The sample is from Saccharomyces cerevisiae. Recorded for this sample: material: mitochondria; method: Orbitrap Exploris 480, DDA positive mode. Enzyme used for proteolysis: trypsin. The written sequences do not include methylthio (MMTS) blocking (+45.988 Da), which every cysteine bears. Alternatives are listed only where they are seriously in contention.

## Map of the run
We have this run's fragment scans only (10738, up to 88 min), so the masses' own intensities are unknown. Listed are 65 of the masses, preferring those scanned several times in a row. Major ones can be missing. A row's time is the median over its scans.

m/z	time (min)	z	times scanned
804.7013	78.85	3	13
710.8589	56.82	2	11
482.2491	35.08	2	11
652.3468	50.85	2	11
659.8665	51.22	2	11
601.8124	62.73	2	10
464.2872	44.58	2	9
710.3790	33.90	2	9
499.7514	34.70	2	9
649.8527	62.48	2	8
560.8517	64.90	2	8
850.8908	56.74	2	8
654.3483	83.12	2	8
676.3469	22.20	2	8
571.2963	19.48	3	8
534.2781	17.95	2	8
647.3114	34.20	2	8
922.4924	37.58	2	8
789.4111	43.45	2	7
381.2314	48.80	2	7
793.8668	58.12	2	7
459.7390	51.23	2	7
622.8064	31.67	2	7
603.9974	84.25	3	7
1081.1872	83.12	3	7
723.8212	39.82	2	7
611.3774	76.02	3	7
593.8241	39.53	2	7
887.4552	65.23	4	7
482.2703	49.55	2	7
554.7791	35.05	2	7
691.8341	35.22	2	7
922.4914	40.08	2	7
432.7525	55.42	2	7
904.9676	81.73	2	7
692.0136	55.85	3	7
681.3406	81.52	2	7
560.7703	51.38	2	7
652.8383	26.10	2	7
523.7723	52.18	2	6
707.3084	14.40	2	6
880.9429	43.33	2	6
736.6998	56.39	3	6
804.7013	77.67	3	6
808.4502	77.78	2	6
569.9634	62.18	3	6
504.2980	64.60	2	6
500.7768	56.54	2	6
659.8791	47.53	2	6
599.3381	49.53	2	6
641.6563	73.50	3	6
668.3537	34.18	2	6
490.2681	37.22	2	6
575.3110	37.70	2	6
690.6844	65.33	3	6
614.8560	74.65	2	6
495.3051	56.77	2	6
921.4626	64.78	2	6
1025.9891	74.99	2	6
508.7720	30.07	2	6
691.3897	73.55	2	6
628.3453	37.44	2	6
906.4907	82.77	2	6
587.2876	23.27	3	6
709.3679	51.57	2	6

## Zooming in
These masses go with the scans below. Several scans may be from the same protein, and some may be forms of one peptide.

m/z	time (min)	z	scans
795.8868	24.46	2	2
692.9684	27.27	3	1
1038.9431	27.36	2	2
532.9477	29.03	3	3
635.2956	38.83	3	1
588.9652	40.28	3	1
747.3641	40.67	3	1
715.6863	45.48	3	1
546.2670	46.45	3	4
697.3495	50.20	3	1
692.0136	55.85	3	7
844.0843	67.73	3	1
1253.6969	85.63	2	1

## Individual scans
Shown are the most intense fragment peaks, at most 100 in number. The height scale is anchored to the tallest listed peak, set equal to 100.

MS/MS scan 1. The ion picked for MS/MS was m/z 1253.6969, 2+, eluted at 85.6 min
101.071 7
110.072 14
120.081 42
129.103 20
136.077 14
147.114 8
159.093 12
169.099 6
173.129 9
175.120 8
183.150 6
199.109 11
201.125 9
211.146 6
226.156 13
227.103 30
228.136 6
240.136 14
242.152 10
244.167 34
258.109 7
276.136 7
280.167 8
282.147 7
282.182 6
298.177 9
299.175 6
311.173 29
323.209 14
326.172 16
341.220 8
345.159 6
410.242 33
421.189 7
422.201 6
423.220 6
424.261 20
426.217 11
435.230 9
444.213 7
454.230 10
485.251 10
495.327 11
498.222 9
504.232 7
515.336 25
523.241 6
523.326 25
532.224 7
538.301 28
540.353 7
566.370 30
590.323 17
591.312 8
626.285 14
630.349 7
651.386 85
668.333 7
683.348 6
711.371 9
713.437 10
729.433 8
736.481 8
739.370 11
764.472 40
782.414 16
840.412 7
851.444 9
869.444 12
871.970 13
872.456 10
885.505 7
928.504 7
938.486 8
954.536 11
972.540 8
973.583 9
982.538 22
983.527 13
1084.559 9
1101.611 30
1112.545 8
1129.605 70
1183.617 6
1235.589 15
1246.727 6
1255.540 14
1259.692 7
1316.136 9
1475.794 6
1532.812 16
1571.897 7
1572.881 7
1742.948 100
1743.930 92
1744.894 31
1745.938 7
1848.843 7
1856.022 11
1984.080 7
Peptide: IPAAAVQIPIGSESSLSGVVDLINR
Confidence: 99%
Protein: Elongation factor G, mitochondrial (MEF1, P25039)
Fragment assignments:
1742.948,y17
651.386,b7
764.472,b8
410.242,int(PAAAV)
1101.611,b12-NH3
311.173,int(PAAA)
538.301,int(PAAAVQ)
515.336,y4
523.326,b6
424.261,b5
1532.812,y15
240.136,int(PAA)
983.527,y19-H2O^2
871.970,y17^2
954.536,y9-H2O
1856.022,y18
242.152,int(AAV)
341.220,int(VQI)
736.481,a8
972.540,y9
175.120,y1
729.433,y6
101.071,immonium Q
630.349,y5
928.504,y18^2
1259.692,y12
885.505,y8
1984.080,y19
299.175,int(AVQ)
282.182,b3
1475.794,y14
211.146,b2
183.150,a2

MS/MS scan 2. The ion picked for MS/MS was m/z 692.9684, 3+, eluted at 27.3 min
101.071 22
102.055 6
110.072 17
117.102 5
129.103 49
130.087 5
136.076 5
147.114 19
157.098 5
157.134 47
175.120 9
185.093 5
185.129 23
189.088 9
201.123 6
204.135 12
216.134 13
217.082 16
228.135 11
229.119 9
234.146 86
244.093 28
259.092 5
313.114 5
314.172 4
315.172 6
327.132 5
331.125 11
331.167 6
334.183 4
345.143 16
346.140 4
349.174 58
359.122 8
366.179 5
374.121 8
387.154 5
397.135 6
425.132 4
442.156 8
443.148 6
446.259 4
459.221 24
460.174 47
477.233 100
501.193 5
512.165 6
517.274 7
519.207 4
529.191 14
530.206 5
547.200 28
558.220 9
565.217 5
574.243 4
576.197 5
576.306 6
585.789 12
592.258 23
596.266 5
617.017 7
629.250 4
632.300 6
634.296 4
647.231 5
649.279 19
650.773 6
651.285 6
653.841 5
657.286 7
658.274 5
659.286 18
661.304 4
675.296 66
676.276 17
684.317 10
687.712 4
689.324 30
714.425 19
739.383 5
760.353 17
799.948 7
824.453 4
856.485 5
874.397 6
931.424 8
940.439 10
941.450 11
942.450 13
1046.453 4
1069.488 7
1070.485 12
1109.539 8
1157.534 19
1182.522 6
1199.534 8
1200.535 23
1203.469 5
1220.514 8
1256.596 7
Peptide: IDEEMAAPSSDGNAGDDNLR
Confidence: 90%
Protein: Vacuolar lysine transporter YPQ1 (YPQ1, Q12010)
Fragment assignments:
689.324,y6
659.286,y13^2
760.353,y7
175.120,y1
229.119,b2
931.424,y9
1220.514,y12
517.274,y4
102.055,immonium E
874.397,y8
201.123,a2
650.773,y13-NH3^2
632.300,y5
1203.469,b12
1046.453,y10

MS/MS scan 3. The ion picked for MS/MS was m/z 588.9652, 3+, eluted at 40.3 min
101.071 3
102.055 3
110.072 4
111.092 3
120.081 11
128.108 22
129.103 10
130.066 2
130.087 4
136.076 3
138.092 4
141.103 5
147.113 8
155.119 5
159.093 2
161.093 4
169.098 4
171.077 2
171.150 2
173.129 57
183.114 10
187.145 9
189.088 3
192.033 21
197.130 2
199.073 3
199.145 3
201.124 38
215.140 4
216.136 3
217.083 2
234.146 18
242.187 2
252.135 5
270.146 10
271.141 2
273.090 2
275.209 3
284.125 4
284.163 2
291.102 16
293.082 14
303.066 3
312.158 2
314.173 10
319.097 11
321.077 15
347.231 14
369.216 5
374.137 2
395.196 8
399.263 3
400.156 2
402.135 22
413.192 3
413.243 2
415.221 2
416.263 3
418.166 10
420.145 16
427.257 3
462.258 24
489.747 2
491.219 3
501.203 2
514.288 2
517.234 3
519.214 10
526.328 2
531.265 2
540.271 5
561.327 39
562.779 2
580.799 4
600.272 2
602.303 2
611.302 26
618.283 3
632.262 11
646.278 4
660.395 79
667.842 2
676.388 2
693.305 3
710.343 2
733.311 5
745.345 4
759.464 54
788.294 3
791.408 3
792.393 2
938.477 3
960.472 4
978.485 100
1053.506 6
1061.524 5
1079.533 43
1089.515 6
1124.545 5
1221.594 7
Peptide: ESITIPADFDYTHKK
Confidence: 90%
Protein: Elongation factor G, mitochondrial (MEF1, P25039)
Fragment assignments:
611.302,y10^2
120.081,immonium F
129.103,y1-H2O
147.113,y1
1221.594,y10
1053.506,y8
1089.515,b10
1124.545,y9
1061.524,a10
110.072,immonium H
130.087,y1-NH3
136.076,immonium Y
102.055,a1
791.408,y6
938.477,y7
275.209,y2
199.073,b2-H2O
189.088,a2
217.083,b2
562.779,y9^2
312.158,b3-H2O
667.842,y11^2

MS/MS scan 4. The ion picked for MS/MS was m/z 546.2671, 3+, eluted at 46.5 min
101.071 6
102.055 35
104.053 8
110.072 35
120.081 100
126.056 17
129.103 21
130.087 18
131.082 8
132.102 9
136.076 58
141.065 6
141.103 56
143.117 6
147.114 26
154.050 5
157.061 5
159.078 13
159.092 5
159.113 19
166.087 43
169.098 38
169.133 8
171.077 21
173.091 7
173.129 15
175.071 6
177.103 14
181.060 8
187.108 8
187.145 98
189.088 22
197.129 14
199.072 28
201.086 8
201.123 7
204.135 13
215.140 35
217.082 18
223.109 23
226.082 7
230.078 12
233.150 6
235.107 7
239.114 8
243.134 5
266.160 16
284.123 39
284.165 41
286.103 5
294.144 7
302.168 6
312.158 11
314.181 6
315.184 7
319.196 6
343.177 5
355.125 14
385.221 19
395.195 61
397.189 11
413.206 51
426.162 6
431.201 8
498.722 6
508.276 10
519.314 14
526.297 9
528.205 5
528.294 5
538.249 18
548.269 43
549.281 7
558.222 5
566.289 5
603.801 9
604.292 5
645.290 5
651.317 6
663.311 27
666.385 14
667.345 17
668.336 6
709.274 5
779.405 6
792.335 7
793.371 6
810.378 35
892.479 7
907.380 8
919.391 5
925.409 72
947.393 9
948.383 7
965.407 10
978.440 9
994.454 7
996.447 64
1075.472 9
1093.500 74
Against scan 3, this peptide measures about 128.09 Da lighter. Recurring here: scan 3's b2 and y1. Moved by the same mass, divided by the ion's charge: scan 3's y6 to 663.311 (y5 here), y7 to 810.378 (y6 here), y8 to 925.409 (y7 here), y9 to 996.447 (y8 here), y9^2 to 498.722 (y8^2 here).
Peptide: ESITIPADFDYTHK
Confidence: 99%
Protein: Elongation factor G, mitochondrial (MEF1, P25039)
Fragment assignments:
120.081,immonium F
187.145,int(IT-CO)
1093.500,y9
925.409,y7
996.447,y8
136.076,immonium Y
141.103,int(PA-CO)
413.206,b4-H2O
284.123,int(PAD)
169.098,int(PA)
810.378,y6
215.140,int(IT)
102.055,a1
110.072,immonium H
199.072,b2-H2O
663.311,y5
147.114,y1
189.088,a2
129.103,y1-H2O
385.221,y3
538.249,y9-H2O^2
217.082,b2
130.087,y1-NH3
266.160,y2-H2O
173.129,int(SI-CO)
197.129,int(IT-H2O)
312.158,b3-H2O
978.440,y8-H2O
603.801,y10^2
526.297,b5-H2O
239.114,int(TH)
201.123,int(SI)
498.722,y8^2
302.168,a3

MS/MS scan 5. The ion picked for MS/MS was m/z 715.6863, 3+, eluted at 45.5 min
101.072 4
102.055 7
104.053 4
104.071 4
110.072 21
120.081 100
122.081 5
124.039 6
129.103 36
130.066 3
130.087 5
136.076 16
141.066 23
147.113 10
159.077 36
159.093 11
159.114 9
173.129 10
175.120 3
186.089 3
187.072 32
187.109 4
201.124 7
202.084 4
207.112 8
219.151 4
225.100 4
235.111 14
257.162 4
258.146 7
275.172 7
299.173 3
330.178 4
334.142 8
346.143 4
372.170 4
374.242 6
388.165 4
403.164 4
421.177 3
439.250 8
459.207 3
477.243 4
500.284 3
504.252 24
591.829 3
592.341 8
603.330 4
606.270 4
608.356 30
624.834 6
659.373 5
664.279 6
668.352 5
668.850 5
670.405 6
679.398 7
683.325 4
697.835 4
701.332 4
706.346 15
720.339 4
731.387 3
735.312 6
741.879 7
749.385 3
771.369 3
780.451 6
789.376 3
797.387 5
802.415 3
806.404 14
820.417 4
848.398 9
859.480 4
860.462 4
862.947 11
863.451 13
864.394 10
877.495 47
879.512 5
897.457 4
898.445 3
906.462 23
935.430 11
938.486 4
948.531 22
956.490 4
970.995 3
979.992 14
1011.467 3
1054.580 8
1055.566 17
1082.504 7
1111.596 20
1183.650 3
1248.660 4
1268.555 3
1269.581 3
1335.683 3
Peptide: GEFSLEFSHYAPTAPHVQK
Confidence: 99%
Protein: Elongation factor G, mitochondrial (MEF1, P25039)
Fragment assignments:
120.081,immonium F
877.495,y8
129.103,y1-H2O
159.077,a2
187.072,b2
608.356,y5
906.462,y16^2
948.531,y9
110.072,immonium H
1111.596,y10
136.076,immonium Y
806.404,y14^2
235.111,int(FS)
979.992,y17^2
863.451,y15^2 isotope
862.947,y15^2
173.129,int(SL-CO)
147.113,y1
334.142,b3
207.112,int(FS-CO)
439.250,y8^2
275.172,y2
679.398,y6
201.124,int(SL)
258.146,y2-NH3
102.055,immonium E
741.879,y13^2
624.834,y11^2
780.451,y7
374.242,y3
130.087,y1-NH3
797.387,y14-H2O^2
668.850,y12^2 isotope
668.352,y12^2
1248.660,y11
859.480,y8-H2O
388.165,int(SHY)
225.100,int(SH)
403.164,b4-H2O
257.162,y2-H2O
101.072,immonium Q
603.330,int(PTAPHV)
897.457,y16-H2O^2
860.462,y8-NH3
372.170,int(FSH)
970.995,y17-H2O^2
421.177,b4
1335.683,y12
1268.555,b11

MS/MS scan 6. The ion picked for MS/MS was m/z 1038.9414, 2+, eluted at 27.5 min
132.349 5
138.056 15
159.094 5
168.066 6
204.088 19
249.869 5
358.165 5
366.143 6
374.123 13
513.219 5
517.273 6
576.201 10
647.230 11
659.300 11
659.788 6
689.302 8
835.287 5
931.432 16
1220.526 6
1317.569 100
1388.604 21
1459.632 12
The same neutral mass as scan 2, at another charge and at about the same time. Shared peaks include scan 2's y4, y9, y12 and y13^2.
Peptide: IDEEMAAPSSDGNAGDDNLR
Confidence: 90%
Protein: Vacuolar lysine transporter YPQ1 (YPQ1, Q12010)
Fragment assignments:
1317.569,y13
1388.604,y14
931.432,y9
374.123,int(DEE)
1459.632,y15
659.300,y13^2
517.273,y4
1220.526,y12
358.165,b3

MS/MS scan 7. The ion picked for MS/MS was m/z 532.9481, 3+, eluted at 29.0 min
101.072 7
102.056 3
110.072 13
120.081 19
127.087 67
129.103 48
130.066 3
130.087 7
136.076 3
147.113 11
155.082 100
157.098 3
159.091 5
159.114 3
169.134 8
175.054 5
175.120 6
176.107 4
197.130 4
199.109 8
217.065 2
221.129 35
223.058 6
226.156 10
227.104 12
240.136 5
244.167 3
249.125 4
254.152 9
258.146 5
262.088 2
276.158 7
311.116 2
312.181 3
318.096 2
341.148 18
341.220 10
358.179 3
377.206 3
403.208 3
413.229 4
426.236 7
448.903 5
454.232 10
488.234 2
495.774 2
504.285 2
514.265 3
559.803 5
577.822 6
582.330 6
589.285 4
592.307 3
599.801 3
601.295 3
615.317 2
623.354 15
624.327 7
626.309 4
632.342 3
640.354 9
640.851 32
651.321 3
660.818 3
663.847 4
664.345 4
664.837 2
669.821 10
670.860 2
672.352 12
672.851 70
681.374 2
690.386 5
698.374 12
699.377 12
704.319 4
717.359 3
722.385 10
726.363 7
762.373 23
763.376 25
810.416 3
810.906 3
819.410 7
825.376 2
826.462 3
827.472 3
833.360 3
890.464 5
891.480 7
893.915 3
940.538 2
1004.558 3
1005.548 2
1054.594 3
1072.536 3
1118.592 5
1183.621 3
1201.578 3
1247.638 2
Peptide: GPVPENLKPLM[+15.9949]EEK
Confidence: 90%
Protein: Elongation factor G, mitochondrial (MEF1, P25039)
Fragment assignments:
155.082,b2
127.087,a2
129.103,y1-H2O
762.373,y6
341.148,int(PEN)
672.352,y11^2
698.374,y6-CH4SO
147.113,y1
226.156,a3
454.232,int(PENL)
254.152,b3
640.354,y11-CH4SO^2
130.087,y1-NH3
276.158,y2
582.330,int(PENLK)
890.464,y7
258.146,y2-H2O
130.066,y2-NH3^2
102.056,immonium E
717.359,b13-NH3^2
358.179,int(PLM[+15.9949])
615.317,y10-NH3^2
488.234,y4-CH4SO

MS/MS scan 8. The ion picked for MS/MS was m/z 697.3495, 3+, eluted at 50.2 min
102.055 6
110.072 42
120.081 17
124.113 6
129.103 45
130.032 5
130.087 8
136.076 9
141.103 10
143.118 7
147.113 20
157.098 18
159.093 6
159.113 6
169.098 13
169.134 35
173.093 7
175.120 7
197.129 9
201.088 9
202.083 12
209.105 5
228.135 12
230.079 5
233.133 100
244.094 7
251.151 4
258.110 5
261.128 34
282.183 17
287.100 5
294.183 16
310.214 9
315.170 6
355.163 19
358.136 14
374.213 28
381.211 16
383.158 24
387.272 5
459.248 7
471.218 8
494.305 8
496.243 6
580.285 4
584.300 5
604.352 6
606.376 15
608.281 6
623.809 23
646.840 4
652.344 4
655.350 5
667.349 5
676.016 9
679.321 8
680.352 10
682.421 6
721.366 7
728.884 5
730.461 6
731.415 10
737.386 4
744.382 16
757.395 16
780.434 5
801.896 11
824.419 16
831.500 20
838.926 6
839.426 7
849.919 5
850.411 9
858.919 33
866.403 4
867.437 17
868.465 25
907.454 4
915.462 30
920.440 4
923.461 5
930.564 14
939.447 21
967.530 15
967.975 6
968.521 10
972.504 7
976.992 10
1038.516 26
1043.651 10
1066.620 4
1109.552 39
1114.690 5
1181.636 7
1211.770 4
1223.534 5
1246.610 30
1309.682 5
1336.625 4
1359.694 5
Peptide: M[+15.9949]LINDGAIHAVDSNELSFK
Confidence: 90%
Protein: Elongation factor G, mitochondrial (MEF1, P25039)
Fragment assignments:
233.133,a2
129.103,y1-H2O
110.072,immonium H
1109.552,y10
261.128,b2
858.919,y16^2
915.462,y17^2
1246.610,y11
374.213,b3
1038.516,y9
623.809,y11^2
939.447,y8
147.113,y1
120.081,immonium F
381.211,y3
824.419,y7
744.382,y14^2
294.183,y2
358.136,int(NDGA)
228.135,int(IN)
202.083,int(SN)
801.896,y15^2
680.352,y12^2
310.214,b3-CH4SO
850.411,y16-NH3^2
676.016,precursor-CH4SO^3
197.129,b2-CH4SO
130.087,y1-NH3
494.305,y4
244.094,int(NE)
102.055,immonium E
667.349,b7-CH4SO
230.079,int(ND)
780.434,b8-CH4SO
209.105,int(HA)
287.100,int(NDG)
1359.694,y12
849.919,y16-H2O^2
251.151,int(IH)
1336.625,b13-NH3
737.386,y6

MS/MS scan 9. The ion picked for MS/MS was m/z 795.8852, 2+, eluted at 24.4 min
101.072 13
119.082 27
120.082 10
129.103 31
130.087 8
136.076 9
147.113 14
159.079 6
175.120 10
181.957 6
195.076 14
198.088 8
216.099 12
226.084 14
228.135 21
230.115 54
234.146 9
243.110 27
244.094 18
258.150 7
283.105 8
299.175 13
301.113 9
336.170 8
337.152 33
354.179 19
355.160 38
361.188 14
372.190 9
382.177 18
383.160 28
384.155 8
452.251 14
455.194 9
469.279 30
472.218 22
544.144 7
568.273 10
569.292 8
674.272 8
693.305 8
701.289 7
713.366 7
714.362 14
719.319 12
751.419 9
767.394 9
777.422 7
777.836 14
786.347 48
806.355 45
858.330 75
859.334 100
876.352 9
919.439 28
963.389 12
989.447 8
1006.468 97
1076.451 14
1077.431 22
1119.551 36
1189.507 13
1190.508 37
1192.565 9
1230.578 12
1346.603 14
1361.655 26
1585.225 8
Peptide: TQNQISISNDDEVK
Confidence: 99%
Protein: Nucleoporin NUP170 (NUP170, P38181)
Fragment assignments:
1006.468,y9
230.115,b2
806.355,y7
1119.551,y10
129.103,y1-H2O
919.439,y8
1361.655,y12
472.218,b4
147.113,y1
101.072,immonium Q
719.319,y6
1230.578,y11-NH3
568.273,b5-NH3
455.194,b4-NH3
130.087,y1-NH3
989.447,y9-NH3

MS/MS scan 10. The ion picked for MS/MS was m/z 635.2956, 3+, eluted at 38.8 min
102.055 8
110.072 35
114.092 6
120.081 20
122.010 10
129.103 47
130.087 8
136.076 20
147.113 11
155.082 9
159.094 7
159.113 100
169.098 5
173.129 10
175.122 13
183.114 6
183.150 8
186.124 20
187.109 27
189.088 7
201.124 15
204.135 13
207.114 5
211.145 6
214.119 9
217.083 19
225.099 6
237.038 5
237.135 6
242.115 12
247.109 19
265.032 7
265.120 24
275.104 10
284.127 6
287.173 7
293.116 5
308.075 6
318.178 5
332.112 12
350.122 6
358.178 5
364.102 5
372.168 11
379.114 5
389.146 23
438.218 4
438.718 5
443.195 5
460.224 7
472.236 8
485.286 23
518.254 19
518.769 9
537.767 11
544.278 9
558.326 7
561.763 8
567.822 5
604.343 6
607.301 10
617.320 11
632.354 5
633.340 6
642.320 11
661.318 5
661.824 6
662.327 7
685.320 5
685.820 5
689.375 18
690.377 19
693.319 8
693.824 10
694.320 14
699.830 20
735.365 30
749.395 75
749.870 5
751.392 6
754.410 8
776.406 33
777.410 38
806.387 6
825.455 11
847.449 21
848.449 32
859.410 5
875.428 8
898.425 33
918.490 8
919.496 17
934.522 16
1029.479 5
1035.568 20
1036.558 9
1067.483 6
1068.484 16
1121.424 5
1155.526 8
Peptide: EYNVDCVTGKPQVSYR
Confidence: 99%
Protein: Elongation factor G, mitochondrial (MEF1, P25039)
Fragment assignments:
749.395,y6
265.120,a2
389.146,b3-H2O
1035.568,y9
699.830,y12^2
136.076,immonium Y
934.522,y8
175.122,y1
642.320,y11^2
275.104,b2-H2O
102.055,a1
806.387,y14^2
567.822,y10^2
293.116,b2

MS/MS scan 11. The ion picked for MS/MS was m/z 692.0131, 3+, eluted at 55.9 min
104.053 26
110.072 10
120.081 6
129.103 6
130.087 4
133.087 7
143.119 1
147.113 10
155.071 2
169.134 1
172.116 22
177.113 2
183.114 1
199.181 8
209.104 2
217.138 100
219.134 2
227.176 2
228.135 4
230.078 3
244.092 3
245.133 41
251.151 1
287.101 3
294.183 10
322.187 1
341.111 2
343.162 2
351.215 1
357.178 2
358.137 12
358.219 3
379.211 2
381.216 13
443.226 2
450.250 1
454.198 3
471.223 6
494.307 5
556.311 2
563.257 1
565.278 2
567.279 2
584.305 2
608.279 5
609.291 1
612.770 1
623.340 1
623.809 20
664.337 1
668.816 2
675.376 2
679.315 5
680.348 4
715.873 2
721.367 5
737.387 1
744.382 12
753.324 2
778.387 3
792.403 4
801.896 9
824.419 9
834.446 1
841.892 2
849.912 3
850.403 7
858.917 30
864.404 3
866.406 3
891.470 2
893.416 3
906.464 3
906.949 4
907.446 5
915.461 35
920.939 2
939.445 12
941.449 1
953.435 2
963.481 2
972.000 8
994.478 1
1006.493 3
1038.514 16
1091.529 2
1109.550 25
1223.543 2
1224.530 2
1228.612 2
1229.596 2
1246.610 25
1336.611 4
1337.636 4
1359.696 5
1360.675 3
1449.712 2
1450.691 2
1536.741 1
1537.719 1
Relative to scan 8, this peptide measures about 16.01 Da lighter. The peaks in common include that scan's y11, y11^2, y12, y12^2, y14^2, y15^2, y16^2 and y17^2.
Peptide: MLINDGAIHAVDSNELSFK
Confidence: 99%
Protein: Elongation factor G, mitochondrial (MEF1, P25039)
Fragment assignments:
217.138,a2
245.133,b2
915.461,y17^2
858.917,y16^2
104.053,immonium M
1246.610,y11
1109.550,y10
623.809,y11^2
1038.514,y9
381.216,y3
744.382,y14^2
939.445,y8
358.137,int(NDGA)
294.183,y2
147.113,y1
110.072,immonium H
824.419,y7
801.896,y15^2
972.000,y18^2
199.181,int(LI-CO)
850.403,y16-NH3^2
129.103,y1-H2O
120.081,immonium F
1359.696,y12
907.446,y17-NH3^2 isotope
680.348,y12^2
906.949,y17-NH3^2
228.135,int(IN)
130.087,y1-NH3
244.092,int(NE)
358.219,b3
849.912,y16-H2O^2
287.101,int(NDG)
230.078,int(ND)
227.176,int(LI)
209.104,int(HA)
963.481,y18-NH3^2
357.178,int(NEL)
1229.596,y11-NH3
343.162,int(IND)
1228.612,y11-H2O
379.211,int(GAIH)
715.873,y13^2
251.151,int(IH)
623.340,y5
322.187,int(AIH)
737.387,y6

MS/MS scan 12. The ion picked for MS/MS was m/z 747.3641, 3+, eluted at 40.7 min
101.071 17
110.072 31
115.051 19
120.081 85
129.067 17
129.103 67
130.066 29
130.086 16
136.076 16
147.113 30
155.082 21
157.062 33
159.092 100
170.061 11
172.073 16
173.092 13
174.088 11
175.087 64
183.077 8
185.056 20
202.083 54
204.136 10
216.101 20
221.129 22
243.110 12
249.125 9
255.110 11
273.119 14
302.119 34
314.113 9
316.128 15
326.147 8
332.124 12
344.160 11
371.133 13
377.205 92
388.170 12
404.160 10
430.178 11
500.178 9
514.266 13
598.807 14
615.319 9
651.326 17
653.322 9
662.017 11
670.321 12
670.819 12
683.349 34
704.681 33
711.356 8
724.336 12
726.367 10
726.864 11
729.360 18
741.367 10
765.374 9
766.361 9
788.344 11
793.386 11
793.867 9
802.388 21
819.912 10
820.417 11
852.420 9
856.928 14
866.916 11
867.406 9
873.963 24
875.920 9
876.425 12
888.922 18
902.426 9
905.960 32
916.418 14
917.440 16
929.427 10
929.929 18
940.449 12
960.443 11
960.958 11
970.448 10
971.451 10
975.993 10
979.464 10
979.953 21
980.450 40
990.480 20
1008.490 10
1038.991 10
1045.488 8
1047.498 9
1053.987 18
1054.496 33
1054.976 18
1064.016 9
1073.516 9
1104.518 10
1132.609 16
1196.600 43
Peptide: unidentified

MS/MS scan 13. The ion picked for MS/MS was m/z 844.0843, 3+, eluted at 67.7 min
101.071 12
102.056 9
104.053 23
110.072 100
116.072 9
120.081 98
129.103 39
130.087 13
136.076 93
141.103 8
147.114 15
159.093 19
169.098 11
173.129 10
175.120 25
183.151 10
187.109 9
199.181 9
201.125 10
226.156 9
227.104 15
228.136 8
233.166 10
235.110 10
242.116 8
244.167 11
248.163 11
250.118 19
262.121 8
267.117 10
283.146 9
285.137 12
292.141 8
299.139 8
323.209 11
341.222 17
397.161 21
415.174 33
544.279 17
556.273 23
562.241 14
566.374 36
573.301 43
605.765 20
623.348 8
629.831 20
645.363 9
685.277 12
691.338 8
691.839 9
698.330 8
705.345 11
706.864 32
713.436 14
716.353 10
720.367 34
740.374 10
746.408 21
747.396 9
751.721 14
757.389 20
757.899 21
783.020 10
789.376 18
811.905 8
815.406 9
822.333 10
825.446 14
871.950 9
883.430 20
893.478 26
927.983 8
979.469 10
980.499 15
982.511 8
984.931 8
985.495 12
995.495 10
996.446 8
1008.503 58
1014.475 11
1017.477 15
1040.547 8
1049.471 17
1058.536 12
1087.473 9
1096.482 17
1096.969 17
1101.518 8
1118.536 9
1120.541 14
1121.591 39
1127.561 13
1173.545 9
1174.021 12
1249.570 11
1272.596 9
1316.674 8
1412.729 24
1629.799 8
Peptide: NYHFNLIDTPGHIDFTIEVER
Confidence: 99%
Protein: Elongation factor G, mitochondrial (MEF1, P25039)
Fragment assignments:
110.072,immonium H
120.081,immonium F
136.076,immonium Y
1008.503,y8
1121.591,y9
415.174,b3
706.864,y12^2
893.478,y7
175.120,y1
1412.729,y12
746.408,y6
397.161,b3-H2O
757.389,y13^2
629.831,y10^2
250.118,a2
789.376,b6
341.222,int(NLI)
1017.477,b8
562.241,b4
751.721,y19^3
285.137,int(HF)
1058.536,y18^2
705.345,b12^2
1272.596,b11
102.056,immonium E
645.363,y5
1118.536,b9
927.983,y16^2
292.141,int(PGH)
1101.518,b9-NH3
228.136,int(NL)
262.121,int(FN)

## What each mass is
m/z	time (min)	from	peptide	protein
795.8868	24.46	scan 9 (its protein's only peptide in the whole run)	TQNQISISNDDEVK	NUP170 (rests on one peptide)
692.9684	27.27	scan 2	IDEEMAAPSSDGNAGDDNLR	YPQ1
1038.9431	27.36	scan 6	IDEEMAAPSSDGNAGDDNLR	YPQ1
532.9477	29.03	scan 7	GPVPENLKPLM[+15.9949]EEK	MEF1
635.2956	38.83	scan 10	EYNVDCVTGKPQVSYR	MEF1
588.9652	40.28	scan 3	ESITIPADFDYTHKK	MEF1
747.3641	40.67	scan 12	unknown	-
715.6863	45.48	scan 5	GEFSLEFSHYAPTAPHVQK	MEF1
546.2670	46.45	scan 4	ESITIPADFDYTHK	MEF1
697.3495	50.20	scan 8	M[+15.9949]LINDGAIHAVDSNELSFK	MEF1
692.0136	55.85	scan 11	MLINDGAIHAVDSNELSFK	MEF1
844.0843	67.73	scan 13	NYHFNLIDTPGHIDFTIEVER	MEF1
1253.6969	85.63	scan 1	IPAAAVQIPIGSESSLSGVVDLINR	MEF1

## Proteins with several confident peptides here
- Scans 1, 3, 4, 5, 7, 8, 10, 11 and 13: 8 peptides of Elongation factor G, mitochondrial (MEF1, P25039). These scans cover residues 141-161, 224-248, 264-277, 531-561, 628-646 and 730-748 of its 761 residues.